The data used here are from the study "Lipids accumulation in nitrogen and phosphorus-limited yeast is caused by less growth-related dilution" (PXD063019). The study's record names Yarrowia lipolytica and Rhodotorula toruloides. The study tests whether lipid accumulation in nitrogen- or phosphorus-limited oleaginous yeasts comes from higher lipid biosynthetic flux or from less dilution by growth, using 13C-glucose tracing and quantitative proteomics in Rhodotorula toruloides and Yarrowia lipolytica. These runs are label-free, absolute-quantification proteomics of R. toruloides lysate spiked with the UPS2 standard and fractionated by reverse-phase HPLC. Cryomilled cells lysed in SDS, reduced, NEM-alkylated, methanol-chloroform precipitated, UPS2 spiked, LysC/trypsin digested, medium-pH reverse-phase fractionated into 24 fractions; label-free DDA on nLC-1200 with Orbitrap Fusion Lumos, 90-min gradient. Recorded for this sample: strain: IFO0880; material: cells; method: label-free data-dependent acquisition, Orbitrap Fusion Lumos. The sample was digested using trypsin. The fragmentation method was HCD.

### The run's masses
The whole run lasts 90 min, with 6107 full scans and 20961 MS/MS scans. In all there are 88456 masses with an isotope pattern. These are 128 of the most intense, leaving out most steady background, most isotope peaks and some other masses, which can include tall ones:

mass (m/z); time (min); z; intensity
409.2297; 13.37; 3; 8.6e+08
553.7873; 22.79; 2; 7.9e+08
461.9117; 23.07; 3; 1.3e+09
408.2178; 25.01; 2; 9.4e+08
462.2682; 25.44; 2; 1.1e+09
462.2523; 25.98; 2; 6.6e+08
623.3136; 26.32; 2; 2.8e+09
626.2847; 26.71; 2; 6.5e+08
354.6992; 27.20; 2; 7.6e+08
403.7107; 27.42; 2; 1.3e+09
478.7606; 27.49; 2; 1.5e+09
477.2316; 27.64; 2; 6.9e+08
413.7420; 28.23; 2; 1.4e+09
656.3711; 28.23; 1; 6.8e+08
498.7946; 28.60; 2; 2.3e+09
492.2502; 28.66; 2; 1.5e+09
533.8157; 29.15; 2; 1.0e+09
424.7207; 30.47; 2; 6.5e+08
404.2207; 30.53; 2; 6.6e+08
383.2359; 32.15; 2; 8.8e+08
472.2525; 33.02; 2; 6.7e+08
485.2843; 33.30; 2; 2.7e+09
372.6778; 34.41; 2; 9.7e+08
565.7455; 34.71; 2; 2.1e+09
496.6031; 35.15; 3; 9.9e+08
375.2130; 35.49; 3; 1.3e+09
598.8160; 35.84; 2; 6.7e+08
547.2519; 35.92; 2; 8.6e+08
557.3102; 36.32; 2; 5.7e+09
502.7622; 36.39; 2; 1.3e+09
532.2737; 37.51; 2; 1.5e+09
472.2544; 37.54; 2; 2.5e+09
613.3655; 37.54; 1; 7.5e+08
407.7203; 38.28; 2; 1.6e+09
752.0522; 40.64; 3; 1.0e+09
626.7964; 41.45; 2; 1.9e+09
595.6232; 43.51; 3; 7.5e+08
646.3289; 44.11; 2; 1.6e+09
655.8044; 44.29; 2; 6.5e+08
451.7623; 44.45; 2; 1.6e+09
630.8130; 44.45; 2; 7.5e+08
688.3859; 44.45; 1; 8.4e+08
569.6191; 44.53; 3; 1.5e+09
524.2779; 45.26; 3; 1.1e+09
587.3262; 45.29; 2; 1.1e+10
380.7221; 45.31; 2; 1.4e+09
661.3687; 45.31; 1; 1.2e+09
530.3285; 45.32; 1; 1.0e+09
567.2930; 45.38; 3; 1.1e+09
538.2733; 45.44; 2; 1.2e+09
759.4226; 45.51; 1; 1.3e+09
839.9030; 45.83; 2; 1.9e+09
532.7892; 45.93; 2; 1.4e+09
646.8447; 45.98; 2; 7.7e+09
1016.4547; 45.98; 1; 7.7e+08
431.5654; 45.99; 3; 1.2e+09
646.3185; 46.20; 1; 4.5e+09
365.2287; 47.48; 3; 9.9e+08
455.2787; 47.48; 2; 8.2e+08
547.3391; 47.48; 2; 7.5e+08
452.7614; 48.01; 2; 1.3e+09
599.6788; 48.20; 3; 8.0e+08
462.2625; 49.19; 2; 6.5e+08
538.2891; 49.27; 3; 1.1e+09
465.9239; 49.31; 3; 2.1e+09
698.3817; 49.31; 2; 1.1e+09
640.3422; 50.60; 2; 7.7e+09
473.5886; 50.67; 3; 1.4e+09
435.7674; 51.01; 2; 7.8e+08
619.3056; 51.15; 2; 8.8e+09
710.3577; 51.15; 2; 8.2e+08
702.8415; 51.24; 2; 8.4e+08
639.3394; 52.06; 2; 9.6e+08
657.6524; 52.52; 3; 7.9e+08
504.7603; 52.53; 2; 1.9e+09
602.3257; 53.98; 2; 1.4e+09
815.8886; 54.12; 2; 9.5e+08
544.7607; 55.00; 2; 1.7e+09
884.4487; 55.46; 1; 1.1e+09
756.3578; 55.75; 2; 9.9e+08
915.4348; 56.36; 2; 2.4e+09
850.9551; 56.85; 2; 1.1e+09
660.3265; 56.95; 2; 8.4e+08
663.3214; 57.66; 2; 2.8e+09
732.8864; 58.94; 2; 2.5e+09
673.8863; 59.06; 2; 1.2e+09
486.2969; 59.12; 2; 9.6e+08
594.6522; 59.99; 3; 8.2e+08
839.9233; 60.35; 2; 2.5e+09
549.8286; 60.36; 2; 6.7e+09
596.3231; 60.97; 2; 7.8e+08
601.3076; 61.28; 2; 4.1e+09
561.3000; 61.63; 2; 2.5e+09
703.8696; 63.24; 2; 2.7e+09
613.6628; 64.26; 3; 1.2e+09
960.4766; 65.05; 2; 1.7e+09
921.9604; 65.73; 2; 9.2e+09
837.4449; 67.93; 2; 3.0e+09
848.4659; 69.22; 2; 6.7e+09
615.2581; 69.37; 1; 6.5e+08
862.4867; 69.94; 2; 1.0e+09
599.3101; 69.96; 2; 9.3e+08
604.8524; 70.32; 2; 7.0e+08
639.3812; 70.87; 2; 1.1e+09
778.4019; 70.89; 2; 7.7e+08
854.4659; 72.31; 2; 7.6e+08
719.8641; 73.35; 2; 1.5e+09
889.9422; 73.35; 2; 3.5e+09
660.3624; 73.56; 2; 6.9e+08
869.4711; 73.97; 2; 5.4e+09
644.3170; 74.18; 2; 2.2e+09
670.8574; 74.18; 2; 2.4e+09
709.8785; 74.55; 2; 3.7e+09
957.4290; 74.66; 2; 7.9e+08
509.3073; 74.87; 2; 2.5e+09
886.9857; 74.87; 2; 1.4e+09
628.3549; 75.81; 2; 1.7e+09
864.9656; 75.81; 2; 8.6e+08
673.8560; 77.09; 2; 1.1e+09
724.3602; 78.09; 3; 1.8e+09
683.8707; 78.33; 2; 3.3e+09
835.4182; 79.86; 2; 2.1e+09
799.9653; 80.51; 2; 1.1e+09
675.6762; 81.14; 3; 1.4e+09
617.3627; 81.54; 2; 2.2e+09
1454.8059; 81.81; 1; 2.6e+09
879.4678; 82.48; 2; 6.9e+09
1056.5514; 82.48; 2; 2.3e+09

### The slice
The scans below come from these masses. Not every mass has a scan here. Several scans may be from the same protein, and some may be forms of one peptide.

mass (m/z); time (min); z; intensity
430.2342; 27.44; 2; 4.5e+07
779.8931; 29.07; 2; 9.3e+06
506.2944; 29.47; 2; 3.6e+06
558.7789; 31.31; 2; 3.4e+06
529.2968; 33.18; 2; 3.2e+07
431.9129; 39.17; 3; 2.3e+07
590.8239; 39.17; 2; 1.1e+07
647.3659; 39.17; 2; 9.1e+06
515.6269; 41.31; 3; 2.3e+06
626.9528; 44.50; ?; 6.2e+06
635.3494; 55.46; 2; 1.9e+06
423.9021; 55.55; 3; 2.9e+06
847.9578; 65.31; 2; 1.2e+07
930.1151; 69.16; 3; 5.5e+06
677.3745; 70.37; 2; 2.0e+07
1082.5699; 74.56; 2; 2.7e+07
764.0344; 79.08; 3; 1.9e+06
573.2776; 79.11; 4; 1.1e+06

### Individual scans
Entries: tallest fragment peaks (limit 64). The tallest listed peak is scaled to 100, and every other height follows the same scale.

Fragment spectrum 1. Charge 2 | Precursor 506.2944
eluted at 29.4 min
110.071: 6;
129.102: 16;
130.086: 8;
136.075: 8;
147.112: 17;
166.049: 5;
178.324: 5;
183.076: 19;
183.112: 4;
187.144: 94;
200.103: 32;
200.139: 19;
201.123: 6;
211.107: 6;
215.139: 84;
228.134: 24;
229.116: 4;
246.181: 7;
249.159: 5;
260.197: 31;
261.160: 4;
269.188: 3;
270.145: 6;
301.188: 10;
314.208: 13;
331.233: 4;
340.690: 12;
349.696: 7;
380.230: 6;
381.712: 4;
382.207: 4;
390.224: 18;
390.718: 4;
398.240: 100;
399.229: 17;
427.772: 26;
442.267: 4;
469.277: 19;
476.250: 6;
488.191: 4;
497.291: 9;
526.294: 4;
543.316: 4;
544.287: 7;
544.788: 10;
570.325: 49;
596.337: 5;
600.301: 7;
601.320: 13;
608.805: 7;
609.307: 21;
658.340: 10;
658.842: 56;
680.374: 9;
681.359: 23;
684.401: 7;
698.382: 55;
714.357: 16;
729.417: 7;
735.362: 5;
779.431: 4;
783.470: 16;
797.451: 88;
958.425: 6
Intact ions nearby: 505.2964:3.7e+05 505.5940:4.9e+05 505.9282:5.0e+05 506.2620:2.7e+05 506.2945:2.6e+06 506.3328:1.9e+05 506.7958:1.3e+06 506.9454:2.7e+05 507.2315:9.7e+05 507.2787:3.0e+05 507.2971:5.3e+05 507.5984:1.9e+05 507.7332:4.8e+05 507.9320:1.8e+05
Fragment annotation:
147.11	y1
301.19	y3
398.24	y4
469.28	y5
570.33	y6
698.38	y7
349.70	y7(2+)
797.45	y8
399.23	y8(2+)
215.14	b2
314.21	b3
442.27	b4
543.32	b5
129.10	y1-18
130.09	y1-17
380.23	y4-18
680.37	y7-18
681.36	y7-17
340.69	y7-18(2+)
390.22	y8-18(2+)
390.72	y8-17(2+)
596.34	b6-18
187.14	a2
497.29	prec-18(2+)
200.14	internal-VQ-28
228.13	internal-VQ
270.15	internal-TAP
Candidate: TLVQTAPPGK
Conf.: 99%
Protein: non-specific serine/threonine protein kinase (RHTO0S_11e05644g, A0A061B902)

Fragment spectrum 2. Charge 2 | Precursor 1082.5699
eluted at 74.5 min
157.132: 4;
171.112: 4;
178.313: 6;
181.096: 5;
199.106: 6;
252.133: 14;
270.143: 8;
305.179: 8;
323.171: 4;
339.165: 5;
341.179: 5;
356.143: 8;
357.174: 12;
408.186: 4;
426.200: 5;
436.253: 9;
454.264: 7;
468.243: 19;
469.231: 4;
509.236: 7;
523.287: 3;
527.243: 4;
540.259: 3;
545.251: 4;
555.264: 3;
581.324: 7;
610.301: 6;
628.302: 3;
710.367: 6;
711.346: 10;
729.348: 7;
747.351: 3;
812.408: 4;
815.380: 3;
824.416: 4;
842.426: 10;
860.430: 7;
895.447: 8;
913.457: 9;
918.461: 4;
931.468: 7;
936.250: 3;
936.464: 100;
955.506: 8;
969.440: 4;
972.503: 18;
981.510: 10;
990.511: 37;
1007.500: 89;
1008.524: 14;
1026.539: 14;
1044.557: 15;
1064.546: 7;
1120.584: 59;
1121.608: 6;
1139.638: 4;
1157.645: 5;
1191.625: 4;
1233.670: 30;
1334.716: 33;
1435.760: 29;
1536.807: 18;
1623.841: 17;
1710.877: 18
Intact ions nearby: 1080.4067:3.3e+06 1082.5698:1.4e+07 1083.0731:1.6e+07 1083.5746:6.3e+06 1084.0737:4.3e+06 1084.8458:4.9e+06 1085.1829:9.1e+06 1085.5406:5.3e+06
Fragment annotation:
305.18	y3
468.24	y4
581.32	y5
710.37	y6
936.46	y8
1007.50	y9
1120.58	y10
1233.67	y11
1334.72	y12
1435.76	y13
1536.81	y14
1623.84	y15
1710.88	y16
990.51	y19(2+)
454.26	b5
931.47	b10
1044.56	b11
1157.65	b12
918.46	y8-18
981.51	y19-18(2+)
436.25	b5-18
523.29	b6-18
812.41	b9-18
913.46	b10-18
1026.54	b11-18
157.13	a2
171.11	internal-PT-28
181.10	internal-PT-18
199.11	internal-PT
252.13	internal-PTA-18
270.14	internal-PTA
356.14	internal-PEE
357.17	internal-PTAS
469.23	internal-PEEI
545.25	internal-PTASST
Candidate: ALPTASSTTTLLAPEEIYSAK
Conf.: 99%
Protein: BY PROTMAP: gi|647401307|emb|CDR47456.1| RHTO0S14e03884g1_1 [Rhodosporidium toruloides] (FGENESH: predicted gene_2.658, A0A0K3C9T0)

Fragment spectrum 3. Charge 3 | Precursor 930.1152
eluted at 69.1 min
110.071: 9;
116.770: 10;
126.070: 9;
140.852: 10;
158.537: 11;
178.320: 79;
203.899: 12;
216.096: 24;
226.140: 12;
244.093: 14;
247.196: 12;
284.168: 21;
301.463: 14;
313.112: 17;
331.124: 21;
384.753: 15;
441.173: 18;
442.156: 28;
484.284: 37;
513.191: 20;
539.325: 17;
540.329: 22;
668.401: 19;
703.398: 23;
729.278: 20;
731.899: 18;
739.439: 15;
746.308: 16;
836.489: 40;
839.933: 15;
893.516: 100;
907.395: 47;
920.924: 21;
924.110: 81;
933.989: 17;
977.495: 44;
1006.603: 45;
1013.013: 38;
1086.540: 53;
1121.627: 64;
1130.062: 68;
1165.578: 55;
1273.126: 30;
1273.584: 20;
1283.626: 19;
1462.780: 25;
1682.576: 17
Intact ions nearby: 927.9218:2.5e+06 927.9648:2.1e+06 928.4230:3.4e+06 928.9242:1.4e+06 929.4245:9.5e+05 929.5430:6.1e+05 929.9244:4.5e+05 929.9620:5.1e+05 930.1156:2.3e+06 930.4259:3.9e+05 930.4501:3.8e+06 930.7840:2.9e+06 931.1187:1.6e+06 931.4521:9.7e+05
Fragment annotation:
284.17	y2
484.28	y4
668.40	y6
739.44	y7
836.49	y8
893.52	y9
1006.60	y10
1121.63	y11
703.40	y15(2+)
1462.78	y16
731.90	y16(2+)
839.93	y18(2+)
933.99	y20(2+)
977.50	y21(2+)
1013.01	y22(2+)
1086.54	y23(2+)
1130.06	y24(2+)
1165.58	y25(2+)
1273.13	y27(2+)
244.09	b2
331.12	b3
313.11	b3-18
441.17	b4-18
442.16	b4-17
513.19	b5-17
746.31	b7-18
216.10	a2
924.11	prec-18(3+)
110.07	imm H
Candidate: QDSQASFASSTSEGGGGIDLGPALASIHK
Conf.: 99%
Protein: non-specific serine/threonine protein kinase (FGENESH: predicted gene_1.596, A0A0K3C8B4)

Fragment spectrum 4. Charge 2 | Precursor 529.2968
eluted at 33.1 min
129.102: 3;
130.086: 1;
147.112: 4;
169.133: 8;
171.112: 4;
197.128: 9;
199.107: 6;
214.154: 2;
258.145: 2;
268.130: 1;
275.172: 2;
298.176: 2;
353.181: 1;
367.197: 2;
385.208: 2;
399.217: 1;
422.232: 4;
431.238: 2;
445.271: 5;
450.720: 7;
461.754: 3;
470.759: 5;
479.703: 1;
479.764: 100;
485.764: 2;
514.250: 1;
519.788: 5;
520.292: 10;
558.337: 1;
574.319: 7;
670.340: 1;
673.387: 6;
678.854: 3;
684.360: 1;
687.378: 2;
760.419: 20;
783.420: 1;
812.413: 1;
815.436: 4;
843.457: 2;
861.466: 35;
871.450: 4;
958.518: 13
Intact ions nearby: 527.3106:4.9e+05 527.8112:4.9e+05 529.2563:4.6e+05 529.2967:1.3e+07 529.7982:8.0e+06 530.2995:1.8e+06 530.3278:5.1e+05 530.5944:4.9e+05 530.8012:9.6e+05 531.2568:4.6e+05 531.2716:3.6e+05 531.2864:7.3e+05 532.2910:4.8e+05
Fragment annotation:
147.11	y1
275.17	y2
445.27	y4
574.32	y5
673.39	y6
760.42	y7
861.47	y8
431.24	y8(2+)
958.52	y9
479.76	y9(2+)
197.13	b2
298.18	b3
385.21	b4
670.34	b7
783.42	b8
129.10	y1-18
130.09	y1-17
258.15	y2-17
843.46	y8-18
422.23	y8-18(2+)
470.76	y9-18(2+)
367.20	b4-18
169.13	a2
520.29	prec-18(2+)
171.11	internal-GI
199.11	internal-PT
514.25	internal-PTSVE
Candidate: VPTSVEGIQK
Conf.: 99%
Protein: non-specific serine/threonine protein kinase (FGENESH: predicted gene_1.596, A0A0K3C8B4)

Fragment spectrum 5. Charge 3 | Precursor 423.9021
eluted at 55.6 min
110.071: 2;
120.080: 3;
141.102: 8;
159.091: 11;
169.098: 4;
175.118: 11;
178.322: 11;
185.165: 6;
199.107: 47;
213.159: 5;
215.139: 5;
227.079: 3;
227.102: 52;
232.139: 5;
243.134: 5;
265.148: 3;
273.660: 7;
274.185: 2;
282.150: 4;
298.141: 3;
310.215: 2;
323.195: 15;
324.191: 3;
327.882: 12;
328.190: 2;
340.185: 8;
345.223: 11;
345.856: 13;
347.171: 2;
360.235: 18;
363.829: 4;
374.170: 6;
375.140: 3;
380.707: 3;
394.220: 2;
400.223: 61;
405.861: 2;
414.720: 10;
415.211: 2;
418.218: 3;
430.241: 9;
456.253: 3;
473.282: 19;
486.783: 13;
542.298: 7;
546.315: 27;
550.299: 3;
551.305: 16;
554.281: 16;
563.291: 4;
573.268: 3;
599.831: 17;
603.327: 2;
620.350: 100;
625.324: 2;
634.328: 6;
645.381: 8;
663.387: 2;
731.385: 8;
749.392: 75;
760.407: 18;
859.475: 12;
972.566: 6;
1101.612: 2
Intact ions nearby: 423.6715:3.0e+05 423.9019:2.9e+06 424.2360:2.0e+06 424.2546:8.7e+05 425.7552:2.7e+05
Fragment annotation:
360.24	y3
546.32	y4
273.66	y4(2+)
645.38	y5
323.20	y5(2+)
760.41	y6
380.71	y6(2+)
859.48	y7
430.24	y7(2+)
972.57	y8
486.78	y8(2+)
1101.61	y9
551.31	y9(2+)
599.83	y10(2+)
400.22	y10(3+)
169.10	b2
298.14	b3
625.32	b6
265.15	y4-17(2+)
542.30	y9-18(2+)
141.10	a2
340.19	internal-PEL
554.28	internal-PELVD
159.09	imm W
Candidate: APELVDVWGRK
Conf.: 99%
Protein: non-specific serine/threonine protein kinase (FGENESH: predicted gene_1.596, A0A0K3C8B4)

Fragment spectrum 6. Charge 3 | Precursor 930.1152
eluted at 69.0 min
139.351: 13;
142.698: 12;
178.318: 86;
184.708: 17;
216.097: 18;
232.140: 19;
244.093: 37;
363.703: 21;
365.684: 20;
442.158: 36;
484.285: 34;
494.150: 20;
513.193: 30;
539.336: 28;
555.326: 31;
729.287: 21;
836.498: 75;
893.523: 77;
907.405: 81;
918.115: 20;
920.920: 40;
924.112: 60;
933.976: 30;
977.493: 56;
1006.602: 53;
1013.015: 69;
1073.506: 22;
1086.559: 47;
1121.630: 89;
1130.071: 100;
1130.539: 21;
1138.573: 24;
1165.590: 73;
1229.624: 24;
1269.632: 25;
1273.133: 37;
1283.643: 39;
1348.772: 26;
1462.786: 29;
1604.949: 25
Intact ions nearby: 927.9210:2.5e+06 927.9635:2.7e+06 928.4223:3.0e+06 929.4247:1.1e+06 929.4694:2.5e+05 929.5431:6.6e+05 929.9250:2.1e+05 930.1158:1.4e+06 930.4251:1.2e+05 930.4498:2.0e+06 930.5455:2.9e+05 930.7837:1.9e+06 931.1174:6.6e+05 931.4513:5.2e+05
Same precursor as scan 3 and at about the same time. Shared peaks include scan 3's y16, y20(2+), y21(2+), y22(2+), y23(2+), y24(2+), y25(2+) and y27(2+).
Fragment annotation:
484.29	y4
555.33	y5
836.50	y8
893.52	y9
1006.60	y10
1121.63	y11
1348.77	y14
1462.79	y16
933.98	y20(2+)
977.49	y21(2+)
1013.02	y22(2+)
1086.56	y23(2+)
1130.07	y24(2+)
1165.59	y25(2+)
1229.62	y26(2+)
1273.13	y27(2+)
244.09	b2
442.16	b4-17
513.19	b5-17
216.10	a2
924.11	prec-18(3+)
Candidate: QDSQASFASSTSEGGGGIDLGPALASIHK
Conf.: 99%
Protein: non-specific serine/threonine protein kinase (FGENESH: predicted gene_1.596, A0A0K3C8B4)

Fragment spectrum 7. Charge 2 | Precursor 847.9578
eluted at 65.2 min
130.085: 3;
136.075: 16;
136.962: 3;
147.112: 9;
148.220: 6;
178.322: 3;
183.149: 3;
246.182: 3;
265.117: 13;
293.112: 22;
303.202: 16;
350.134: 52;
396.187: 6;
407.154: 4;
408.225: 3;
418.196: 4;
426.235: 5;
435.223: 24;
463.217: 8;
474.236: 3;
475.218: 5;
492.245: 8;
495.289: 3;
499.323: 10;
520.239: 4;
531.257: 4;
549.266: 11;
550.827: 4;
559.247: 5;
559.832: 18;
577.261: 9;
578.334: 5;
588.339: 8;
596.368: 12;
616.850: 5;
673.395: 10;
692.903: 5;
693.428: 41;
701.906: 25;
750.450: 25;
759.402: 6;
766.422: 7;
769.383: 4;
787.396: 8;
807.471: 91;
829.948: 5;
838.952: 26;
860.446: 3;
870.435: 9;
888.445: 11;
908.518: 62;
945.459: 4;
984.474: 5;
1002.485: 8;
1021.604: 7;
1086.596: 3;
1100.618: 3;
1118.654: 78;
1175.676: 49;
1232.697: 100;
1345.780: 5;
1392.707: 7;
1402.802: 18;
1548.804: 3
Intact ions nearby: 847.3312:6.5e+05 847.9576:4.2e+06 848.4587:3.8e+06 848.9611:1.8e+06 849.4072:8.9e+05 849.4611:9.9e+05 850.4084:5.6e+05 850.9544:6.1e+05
Fragment annotation:
147.11	y1
246.18	y2
303.20	y3
499.32	y5
693.43	y7
750.45	y8
807.47	y9
908.52	y10
1021.60	y11
1118.65	y12
559.83	y12(2+)
1175.68	y13
588.34	y13(2+)
1232.70	y14
616.85	y14(2+)
1345.78	y15
673.40	y15(2+)
1402.80	y16
701.91	y16(2+)
766.42	y17(2+)
293.11	b2
350.13	b3
463.22	b4
520.24	b5
577.26	b6
787.40	b8
888.45	b9
945.46	b10
1002.49	b11
1392.71	b15
1548.80	b17
130.09	y1-17
550.83	y12-18(2+)
692.90	y16-18(2+)
559.25	b6-18
769.38	b8-18
870.44	b9-18
984.47	b11-18
265.12	a2
435.22	a4
492.25	a5
549.27	a6
759.40	a8
860.45	a9
838.95	prec-18(2+)
426.24	internal-PLTGG
136.08	imm Y
Candidate: YEGLGGPLTGGPPPVGVK
Conf.: 99%
Protein: non-specific serine/threonine protein kinase (FGENESH: predicted gene_1.596, A0A0K3C8B4)

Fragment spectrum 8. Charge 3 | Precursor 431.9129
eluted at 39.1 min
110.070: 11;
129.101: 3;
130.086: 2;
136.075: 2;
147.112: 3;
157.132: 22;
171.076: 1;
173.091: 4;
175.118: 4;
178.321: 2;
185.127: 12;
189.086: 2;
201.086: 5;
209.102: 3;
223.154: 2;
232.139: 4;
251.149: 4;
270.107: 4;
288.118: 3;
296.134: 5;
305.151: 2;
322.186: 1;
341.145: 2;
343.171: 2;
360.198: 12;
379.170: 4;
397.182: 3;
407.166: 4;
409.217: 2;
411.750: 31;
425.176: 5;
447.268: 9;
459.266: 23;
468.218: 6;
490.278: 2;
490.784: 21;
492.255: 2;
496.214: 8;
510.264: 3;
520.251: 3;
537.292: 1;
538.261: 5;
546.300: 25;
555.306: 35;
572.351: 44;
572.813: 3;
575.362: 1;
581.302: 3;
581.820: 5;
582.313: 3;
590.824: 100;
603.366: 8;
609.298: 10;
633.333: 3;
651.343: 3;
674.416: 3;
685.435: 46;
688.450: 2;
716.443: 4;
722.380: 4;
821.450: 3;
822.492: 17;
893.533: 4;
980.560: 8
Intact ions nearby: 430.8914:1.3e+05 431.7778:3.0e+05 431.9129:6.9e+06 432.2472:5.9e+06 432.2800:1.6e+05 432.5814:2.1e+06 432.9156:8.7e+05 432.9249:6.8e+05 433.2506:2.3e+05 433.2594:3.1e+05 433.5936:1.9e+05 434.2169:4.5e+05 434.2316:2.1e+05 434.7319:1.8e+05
Fragment annotation:
175.12	y1
232.14	y2
360.20	y3
459.27	y4
572.35	y5
685.44	y6
822.49	y7
411.75	y7(2+)
893.53	y8
447.27	y8(2+)
980.56	y9
490.78	y9(2+)
555.31	y10(2+)
590.82	y11(2+)
185.13	b2
609.30	b6
305.15	b6(2+)
722.38	b7
343.17	y3-17
546.30	y10-18(2+)
581.82	y11-18(2+)
582.31	y11-17(2+)
157.13	a2
581.30	a6
173.09	internal-AE-28
201.09	internal-AE
209.10	internal-AH
223.15	internal-HL-28
251.15	internal-HL
270.11	internal-AES-18
288.12	internal-AES
296.13	internal-SAH
322.19	internal-AHL
409.22	internal-SAHL
425.18	internal-ESAH
110.07	imm H
Candidate: IAESAHLLVQGR
Conf.: 99%
Protein: BY PROTMAP: gi|647401307|emb|CDR47456.1| RHTO0S14e03884g1_1 [Rhodosporidium toruloides] (FGENESH: predicted gene_2.658, A0A0K3C9T0)

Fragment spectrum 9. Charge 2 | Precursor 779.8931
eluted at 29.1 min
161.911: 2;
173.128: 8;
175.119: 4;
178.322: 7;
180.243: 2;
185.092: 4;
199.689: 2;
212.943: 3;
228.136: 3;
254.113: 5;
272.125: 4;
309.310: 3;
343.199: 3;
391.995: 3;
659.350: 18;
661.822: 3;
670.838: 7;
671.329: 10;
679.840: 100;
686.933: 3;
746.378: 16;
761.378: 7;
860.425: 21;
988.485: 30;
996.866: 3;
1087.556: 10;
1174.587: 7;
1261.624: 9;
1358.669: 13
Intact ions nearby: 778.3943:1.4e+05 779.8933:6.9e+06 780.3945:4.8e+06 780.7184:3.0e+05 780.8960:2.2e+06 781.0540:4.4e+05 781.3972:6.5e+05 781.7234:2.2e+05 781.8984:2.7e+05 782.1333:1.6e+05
Fragment annotation:
175.12	y1
659.35	y6
746.38	y7
860.43	y8
988.49	y9
1087.56	y10
1174.59	y11
1261.62	y12
1358.67	y13
679.84	y13(2+)
670.84	y13-18(2+)
671.33	y13-17(2+)
173.13	a2
185.09	internal-PS
228.14	internal-VQ
254.11	internal-PSS-18
272.13	internal-PSS
Candidate: SLPSSVQNSPSTAQR
Conf.: 99%
Protein: non-specific serine/threonine protein kinase (FGENESH: predicted gene_1.596, A0A0K3C8B4)

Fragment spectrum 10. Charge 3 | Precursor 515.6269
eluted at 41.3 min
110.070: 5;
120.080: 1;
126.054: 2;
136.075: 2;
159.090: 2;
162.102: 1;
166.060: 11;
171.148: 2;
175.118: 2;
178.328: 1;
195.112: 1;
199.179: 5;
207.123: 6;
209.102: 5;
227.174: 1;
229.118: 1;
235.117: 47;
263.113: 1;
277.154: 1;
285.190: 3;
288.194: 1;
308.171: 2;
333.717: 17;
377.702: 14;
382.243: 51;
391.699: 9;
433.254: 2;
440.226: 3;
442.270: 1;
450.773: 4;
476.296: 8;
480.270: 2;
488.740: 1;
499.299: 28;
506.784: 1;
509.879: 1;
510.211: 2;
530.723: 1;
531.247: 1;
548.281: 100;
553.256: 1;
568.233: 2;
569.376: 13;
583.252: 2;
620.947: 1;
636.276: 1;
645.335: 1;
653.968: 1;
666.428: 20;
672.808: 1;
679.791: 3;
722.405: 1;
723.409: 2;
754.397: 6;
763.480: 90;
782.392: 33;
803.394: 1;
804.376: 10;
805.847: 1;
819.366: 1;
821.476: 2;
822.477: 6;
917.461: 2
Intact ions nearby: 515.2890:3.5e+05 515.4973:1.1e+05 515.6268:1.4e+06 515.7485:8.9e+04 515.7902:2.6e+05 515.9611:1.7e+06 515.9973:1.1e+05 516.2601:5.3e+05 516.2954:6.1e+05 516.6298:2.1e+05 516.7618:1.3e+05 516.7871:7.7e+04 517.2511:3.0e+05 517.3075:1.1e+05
Fragment annotation:
175.12	y1
569.38	y5
285.19	y5(2+)
666.43	y6
333.72	y6(2+)
763.48	y7
382.24	y7(2+)
450.77	y8(2+)
499.30	y9(2+)
277.15	b2
433.25	b3
548.28	b4
645.34	b5
782.39	b6
391.70	b6(2+)
440.23	b7(2+)
754.40	a6
195.11	internal-PP
199.18	internal-IL-28
207.12	internal-PH-28
227.17	internal-IL
235.12	internal-PH
110.07	imm H
136.08	imm Y
Candidate: YLRDPHPPPAILR
Conf.: 99%
Protein: Roadblock/LAMTOR2 domain-containing protein (FGENESH: predicted gene_6.497, A0A0K3CD98)

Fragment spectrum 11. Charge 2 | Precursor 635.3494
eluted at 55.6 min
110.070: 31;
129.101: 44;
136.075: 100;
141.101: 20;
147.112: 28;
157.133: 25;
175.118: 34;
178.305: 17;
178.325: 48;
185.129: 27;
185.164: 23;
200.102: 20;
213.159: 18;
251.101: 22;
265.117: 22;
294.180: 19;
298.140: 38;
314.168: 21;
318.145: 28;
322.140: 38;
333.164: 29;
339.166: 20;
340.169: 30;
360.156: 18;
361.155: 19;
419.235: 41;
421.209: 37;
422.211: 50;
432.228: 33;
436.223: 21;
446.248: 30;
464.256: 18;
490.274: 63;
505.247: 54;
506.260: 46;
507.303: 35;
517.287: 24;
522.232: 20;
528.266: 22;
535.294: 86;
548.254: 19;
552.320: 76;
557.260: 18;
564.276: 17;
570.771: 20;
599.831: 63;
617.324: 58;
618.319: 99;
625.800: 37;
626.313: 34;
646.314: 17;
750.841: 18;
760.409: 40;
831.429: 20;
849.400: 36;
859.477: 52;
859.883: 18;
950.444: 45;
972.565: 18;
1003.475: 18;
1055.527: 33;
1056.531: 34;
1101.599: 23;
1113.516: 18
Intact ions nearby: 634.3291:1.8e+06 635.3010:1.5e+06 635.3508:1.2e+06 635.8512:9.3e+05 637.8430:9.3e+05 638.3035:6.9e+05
Same neutral mass as scan 5, at another charge and at about the same time. Shared peaks include scan 5's b3, y6, y7, y8, y9 and y10(2+).
Fragment annotation:
147.11	y1
760.41	y6
859.48	y7
972.57	y8
1101.60	y9
599.83	y10(2+)
298.14	b3
129.10	y1-18
141.10	a2
Candidate: APELVDVWGRK
Conf.: 90%
Protein: non-specific serine/threonine protein kinase (FGENESH: predicted gene_1.596, A0A0K3C8B4)

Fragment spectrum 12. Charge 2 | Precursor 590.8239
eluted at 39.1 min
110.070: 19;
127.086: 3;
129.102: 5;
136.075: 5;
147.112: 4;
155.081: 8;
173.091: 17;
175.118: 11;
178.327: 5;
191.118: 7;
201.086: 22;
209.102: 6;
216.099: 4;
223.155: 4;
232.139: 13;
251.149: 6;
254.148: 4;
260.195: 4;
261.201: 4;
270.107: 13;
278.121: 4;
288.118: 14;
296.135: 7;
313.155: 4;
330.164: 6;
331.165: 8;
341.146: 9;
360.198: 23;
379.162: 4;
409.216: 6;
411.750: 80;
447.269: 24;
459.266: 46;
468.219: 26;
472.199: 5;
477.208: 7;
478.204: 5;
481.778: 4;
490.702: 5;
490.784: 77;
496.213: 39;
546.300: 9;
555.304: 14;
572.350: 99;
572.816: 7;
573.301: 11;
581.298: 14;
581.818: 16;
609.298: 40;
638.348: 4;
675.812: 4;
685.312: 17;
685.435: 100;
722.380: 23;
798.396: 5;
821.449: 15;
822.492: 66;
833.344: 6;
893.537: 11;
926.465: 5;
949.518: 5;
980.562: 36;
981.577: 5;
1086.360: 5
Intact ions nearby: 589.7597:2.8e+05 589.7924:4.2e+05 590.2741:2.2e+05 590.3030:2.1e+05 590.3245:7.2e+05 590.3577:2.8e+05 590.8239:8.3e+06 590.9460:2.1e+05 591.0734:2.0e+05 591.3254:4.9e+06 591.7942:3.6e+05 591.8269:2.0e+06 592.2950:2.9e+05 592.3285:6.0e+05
Relative to scan 8, this peptide measures about 113.08 Da lighter. The two peak together, so the shorter may have broken off the longer in the ion source. Shared peaks include that scan's y6, y7, y7(2+), y8, y8(2+), y9, y9(2+) and y10(2+). Shifted by that mass: scan 8's b6 to 496.21 (b5 here), b7 to 609.30 (b6 here).
Fragment annotation:
175.12	y1
232.14	y2
360.20	y3
459.27	y4
572.35	y5
685.44	y6
822.49	y7
411.75	y7(2+)
893.54	y8
447.27	y8(2+)
980.56	y9
490.78	y9(2+)
555.30	y10(2+)
201.09	b2
288.12	b3
496.21	b5
609.30	b6
722.38	b7
821.45	b8
481.78	y9-18(2+)
546.30	y10-18(2+)
270.11	b3-18
341.15	b4-18
478.20	b5-18
173.09	a2
468.22	a5
581.30	a6
581.82	prec-18(2+)
209.10	internal-AH
223.16	internal-HL-28
251.15	internal-HL
296.14	internal-SAH
409.22	internal-SAHL
110.07	imm H
Candidate: AESAHLLVQGR
Conf.: 99%
Protein: BY PROTMAP: gi|647401307|emb|CDR47456.1| RHTO0S14e03884g1_1 [Rhodosporidium toruloides] (FGENESH: predicted gene_2.658, A0A0K3C9T0)

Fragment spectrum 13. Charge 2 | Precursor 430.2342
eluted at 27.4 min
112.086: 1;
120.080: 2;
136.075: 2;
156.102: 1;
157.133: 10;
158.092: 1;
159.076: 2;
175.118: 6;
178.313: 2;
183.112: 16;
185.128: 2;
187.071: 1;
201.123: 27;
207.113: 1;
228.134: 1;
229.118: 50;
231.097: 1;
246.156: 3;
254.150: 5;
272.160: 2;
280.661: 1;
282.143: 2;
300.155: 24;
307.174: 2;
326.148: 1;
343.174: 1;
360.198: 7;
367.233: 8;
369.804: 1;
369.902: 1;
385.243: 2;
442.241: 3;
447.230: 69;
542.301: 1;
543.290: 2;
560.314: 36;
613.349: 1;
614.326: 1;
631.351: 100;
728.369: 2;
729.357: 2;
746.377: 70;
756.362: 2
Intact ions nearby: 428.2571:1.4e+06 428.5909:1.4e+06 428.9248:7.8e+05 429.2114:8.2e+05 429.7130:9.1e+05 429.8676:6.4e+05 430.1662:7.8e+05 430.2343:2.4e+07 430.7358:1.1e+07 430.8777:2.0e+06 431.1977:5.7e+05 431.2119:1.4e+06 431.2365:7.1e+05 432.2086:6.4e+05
Fragment annotation:
175.12	y1
246.16	y2
360.20	y3
447.23	y4
560.31	y5
280.66	y5(2+)
631.35	y6
746.38	y7
229.12	b2
300.16	b3
158.09	y1-17
343.17	y3-17
542.30	y5-18
543.29	y5-17
307.17	y6-18(2+)
728.37	y7-18
729.36	y7-17
282.14	b3-18
201.12	a2
272.16	a3
157.13	internal-AL-28
159.08	internal-DA-28
185.13	internal-AL
187.07	internal-DA
112.09	imm R-17
Candidate: LDALSNAR
Conf.: 99%
Protein: BY PROTMAP: gi|647401307|emb|CDR47456.1| RHTO0S14e03884g1_1 [Rhodosporidium toruloides] (FGENESH: predicted gene_2.658, A0A0K3C9T0)

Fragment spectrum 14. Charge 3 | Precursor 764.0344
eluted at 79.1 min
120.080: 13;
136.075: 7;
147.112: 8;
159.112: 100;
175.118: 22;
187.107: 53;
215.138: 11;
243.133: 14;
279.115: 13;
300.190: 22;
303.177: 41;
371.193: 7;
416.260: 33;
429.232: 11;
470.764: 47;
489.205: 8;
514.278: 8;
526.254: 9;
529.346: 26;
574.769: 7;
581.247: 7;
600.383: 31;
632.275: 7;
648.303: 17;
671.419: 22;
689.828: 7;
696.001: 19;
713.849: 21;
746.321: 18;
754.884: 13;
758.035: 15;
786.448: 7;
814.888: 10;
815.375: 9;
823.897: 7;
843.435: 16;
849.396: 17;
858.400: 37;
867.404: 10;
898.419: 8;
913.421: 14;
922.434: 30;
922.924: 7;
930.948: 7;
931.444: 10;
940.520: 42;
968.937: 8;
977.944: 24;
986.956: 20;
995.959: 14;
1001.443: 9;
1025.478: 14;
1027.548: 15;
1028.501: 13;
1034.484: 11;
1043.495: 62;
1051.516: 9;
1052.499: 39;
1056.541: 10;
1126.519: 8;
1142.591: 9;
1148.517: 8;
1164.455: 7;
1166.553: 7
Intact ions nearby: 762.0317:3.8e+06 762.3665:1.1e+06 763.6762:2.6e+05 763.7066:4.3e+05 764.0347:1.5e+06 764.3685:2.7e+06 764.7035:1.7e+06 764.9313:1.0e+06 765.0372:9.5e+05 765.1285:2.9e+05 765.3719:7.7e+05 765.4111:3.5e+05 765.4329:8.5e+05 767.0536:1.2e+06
Fragment annotation:
175.12	y1
303.18	y2
416.26	y3
529.35	y4
600.38	y5
671.42	y6
786.45	y7
940.52	y9
470.76	y9(2+)
1027.55	y10
514.28	y10(2+)
1166.55	y11
713.85	y13(2+)
823.90	y15(2+)
867.40	y16(2+)
931.44	y17(2+)
995.96	y18(2+)
1052.50	y19(2+)
187.11	b2
300.19	b3
429.23	b4
1148.52	y11-18
574.77	y11-18(2+)
648.30	y12-18(2+)
814.89	y15-18(2+)
815.38	y15-17(2+)
858.40	y16-18(2+)
922.43	y17-18(2+)
922.92	y17-17(2+)
986.96	y18-18(2+)
1043.50	y19-18(2+)
159.11	a2
758.04	prec-18(3+)
215.14	internal-LE-28
243.13	internal-LE
371.19	internal-LEQ
120.08	imm F
136.08	imm Y
Candidate: SVLEQSGYLFDSPGDAALIQR with an aluminium ion in place of three protons (+23.958 Da); the site is not settled
Conf.: 90%
Protein: BY PROTMAP: gi|472583685|gb|EMS21309.1| glutamyl-trna synthetase [Rhodosporidium toruloides NP11] gi|647403271|emb|CDR49413.1| RHTO0S26e01222g1_1 [Rhodosporidium toruloides] (FGENESH: predicted gene_4.176, A0A0K3C9V1)

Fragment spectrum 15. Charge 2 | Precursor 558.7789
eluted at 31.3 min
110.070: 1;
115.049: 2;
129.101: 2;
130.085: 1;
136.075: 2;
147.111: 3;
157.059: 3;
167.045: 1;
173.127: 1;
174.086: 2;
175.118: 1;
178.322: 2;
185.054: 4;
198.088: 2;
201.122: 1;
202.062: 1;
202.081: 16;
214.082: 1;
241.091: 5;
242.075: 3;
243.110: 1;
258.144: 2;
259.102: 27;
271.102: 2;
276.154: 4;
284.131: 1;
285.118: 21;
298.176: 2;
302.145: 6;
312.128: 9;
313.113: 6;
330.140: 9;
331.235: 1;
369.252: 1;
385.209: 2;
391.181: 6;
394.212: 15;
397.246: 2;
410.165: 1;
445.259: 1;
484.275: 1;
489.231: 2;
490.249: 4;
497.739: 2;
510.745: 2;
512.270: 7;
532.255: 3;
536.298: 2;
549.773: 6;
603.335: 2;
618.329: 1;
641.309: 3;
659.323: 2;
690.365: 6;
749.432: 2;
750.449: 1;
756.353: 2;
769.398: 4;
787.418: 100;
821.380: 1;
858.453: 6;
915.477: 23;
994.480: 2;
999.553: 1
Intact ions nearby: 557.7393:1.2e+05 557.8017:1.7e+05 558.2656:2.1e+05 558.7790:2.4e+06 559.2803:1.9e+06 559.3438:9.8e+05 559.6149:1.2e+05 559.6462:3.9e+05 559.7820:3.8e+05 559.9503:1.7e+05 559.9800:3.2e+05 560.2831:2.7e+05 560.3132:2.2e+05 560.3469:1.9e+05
Fragment annotation:
147.11	y1
276.15	y2
391.18	y3
490.25	y4
603.34	y5
690.37	y6
787.42	y7
394.21	y7(2+)
858.45	y8
915.48	y9
202.08	b2
259.10	b3
330.14	b4
129.10	y1-18
130.09	y1-17
258.14	y2-18
769.40	y7-18
385.21	y7-18(2+)
185.05	b2-17
241.09	b3-18
242.08	b3-17
312.13	b4-18
313.11	b4-17
410.17	b5-17
174.09	a2
302.15	a4
549.77	prec-18(2+)
173.13	internal-SL-28
201.12	internal-SL
243.11	internal-NGA
298.18	internal-PSL
397.25	internal-PSLV
512.27	internal-PSLVD
641.31	internal-PSLVDE
Candidate: SNGAPSLVDEK
Conf.: 99%
Protein: non-specific serine/threonine protein kinase (FGENESH: predicted gene_1.596, A0A0K3C8B4)

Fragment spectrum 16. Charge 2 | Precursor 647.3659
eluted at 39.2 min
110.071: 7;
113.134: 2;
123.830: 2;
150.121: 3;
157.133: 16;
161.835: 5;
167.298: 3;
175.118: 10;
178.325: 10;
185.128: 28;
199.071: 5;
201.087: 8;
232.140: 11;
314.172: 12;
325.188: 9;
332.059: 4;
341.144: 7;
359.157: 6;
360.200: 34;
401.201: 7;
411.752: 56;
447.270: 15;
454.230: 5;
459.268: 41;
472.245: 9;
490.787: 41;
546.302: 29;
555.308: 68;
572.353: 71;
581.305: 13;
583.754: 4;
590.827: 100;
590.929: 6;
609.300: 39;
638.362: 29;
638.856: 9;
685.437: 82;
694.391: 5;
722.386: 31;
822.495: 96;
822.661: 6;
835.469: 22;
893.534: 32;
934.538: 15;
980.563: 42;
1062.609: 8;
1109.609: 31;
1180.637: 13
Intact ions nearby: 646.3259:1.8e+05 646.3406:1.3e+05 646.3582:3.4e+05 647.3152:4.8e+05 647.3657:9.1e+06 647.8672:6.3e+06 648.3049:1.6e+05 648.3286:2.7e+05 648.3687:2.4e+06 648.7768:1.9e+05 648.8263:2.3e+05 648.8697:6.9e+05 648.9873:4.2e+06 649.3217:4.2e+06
Same neutral mass as scan 8, in a different charge state and at about the same time. The peaks in common include scan 8's y7, y7(2+), y8, y8(2+), y9, y9(2+), y10(2+) and y11(2+).
Fragment annotation:
175.12	y1
232.14	y2
360.20	y3
459.27	y4
572.35	y5
685.44	y6
822.50	y7
411.75	y7(2+)
893.53	y8
447.27	y8(2+)
980.56	y9
490.79	y9(2+)
1109.61	y10
555.31	y10(2+)
1180.64	y11
590.83	y11(2+)
185.13	b2
314.17	b3
401.20	b4
472.25	b5
609.30	b6
722.39	b7
835.47	b8
934.54	b9
546.30	y10-18(2+)
454.23	b5-18
157.13	a2
581.31	a6
694.39	a7
638.36	prec-18(2+)
638.86	prec-17(2+)
201.09	internal-AE
359.16	internal-AESA
110.07	imm H
Candidate: IAESAHLLVQGR
Conf.: 99%
Protein: BY PROTMAP: gi|647401307|emb|CDR47456.1| RHTO0S14e03884g1_1 [Rhodosporidium toruloides] (FGENESH: predicted gene_2.658, A0A0K3C9T0)

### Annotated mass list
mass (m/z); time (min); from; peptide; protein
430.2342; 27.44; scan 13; LDALSNAR; BY PROTMAP: gi|647401307|emb|CDR47456.1| RHTO0S14e03884g1_1 [Rhodosporidium toruloides] (A0A0K3C9T0)
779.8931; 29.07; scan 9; SLPSSVQNSPSTAQR; non-specific serine/threonine protein kinase (A0A0K3C8B4)
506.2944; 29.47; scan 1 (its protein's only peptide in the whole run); TLVQTAPPGK; non-specific serine/threonine protein kinase (A0A061B902) (rests on one peptide)
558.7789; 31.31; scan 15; SNGAPSLVDEK; non-specific serine/threonine protein kinase (A0A0K3C8B4)
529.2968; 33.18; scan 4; VPTSVEGIQK; non-specific serine/threonine protein kinase (A0A0K3C8B4)
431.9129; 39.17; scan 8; IAESAHLLVQGR; BY PROTMAP: gi|647401307|emb|CDR47456.1| RHTO0S14e03884g1_1 [Rhodosporidium toruloides] (A0A0K3C9T0)
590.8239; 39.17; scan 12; AESAHLLVQGR; BY PROTMAP: gi|647401307|emb|CDR47456.1| RHTO0S14e03884g1_1 [Rhodosporidium toruloides] (A0A0K3C9T0)
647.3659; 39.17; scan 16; IAESAHLLVQGR; BY PROTMAP: gi|647401307|emb|CDR47456.1| RHTO0S14e03884g1_1 [Rhodosporidium toruloides] (A0A0K3C9T0)
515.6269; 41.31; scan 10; YLRDPHPPPAILR; Roadblock/LAMTOR2 domain-containing protein (A0A0K3CD98)
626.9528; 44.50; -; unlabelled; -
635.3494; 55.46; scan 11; APELVDVWGRK; non-specific serine/threonine protein kinase (A0A0K3C8B4)
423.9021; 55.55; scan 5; APELVDVWGRK; non-specific serine/threonine protein kinase (A0A0K3C8B4)
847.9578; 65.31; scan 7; YEGLGGPLTGGPPPVGVK; non-specific serine/threonine protein kinase (A0A0K3C8B4)
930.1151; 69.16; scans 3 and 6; QDSQASFASSTSEGGGGIDLGPALASIHK; non-specific serine/threonine protein kinase (A0A0K3C8B4)
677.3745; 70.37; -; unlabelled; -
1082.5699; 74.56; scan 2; ALPTASSTTTLLAPEEIYSAK; BY PROTMAP: gi|647401307|emb|CDR47456.1| RHTO0S14e03884g1_1 [Rhodosporidium toruloides] (A0A0K3C9T0)
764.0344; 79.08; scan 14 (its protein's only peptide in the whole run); SVLEQSGYLFDSPGDAALIQR and an aluminium ion in place of three protons (+23.958 Da), position not fixed by the fragments; BY PROTMAP: gi|472583685|gb|EMS21309.1| glutamyl-trna synthetase [Rhodosporidium toruloides NP11] gi|647403271|emb|CDR49413.1| RHTO0S26e01222g1_1 [Rhodosporidium toruloides] (A0A0K3C9V1) (rests on one peptide)
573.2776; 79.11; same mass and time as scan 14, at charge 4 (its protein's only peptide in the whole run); SVLEQSGYLFDSPGDAALIQR + an aluminium ion in place of three protons (+23.958 Da) (site open); BY PROTMAP: gi|472583685|gb|EMS21309.1| glutamyl-trna synthetase [Rhodosporidium toruloides NP11] gi|647403271|emb|CDR49413.1| RHTO0S26e01222g1_1 [Rhodosporidium toruloides] (A0A0K3C9V1) (rests on one peptide)

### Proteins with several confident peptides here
- Scans 2, 8, 12, 13 and 16: 4 peptides of BY PROTMAP: gi|647401307|emb|CDR47456.1| RHTO0S14e03884g1_1 [Rhodosporidium toruloides] (FGENESH: predicted gene_2.658, A0A0K3C9T0). These scans cover residues 82-93, 727-734 and 758-778 of its 882 residues.
- Scans 3, 4, 5, 6, 7, 9, 11 and 15: 6 peptides of non-specific serine/threonine protein kinase (FGENESH: predicted gene_1.596, A0A0K3C8B4). These scans cover residues 224-233, 248-258, 946-974, 979-989, 1060-1077 and 1194-1208 of its 1252 residues.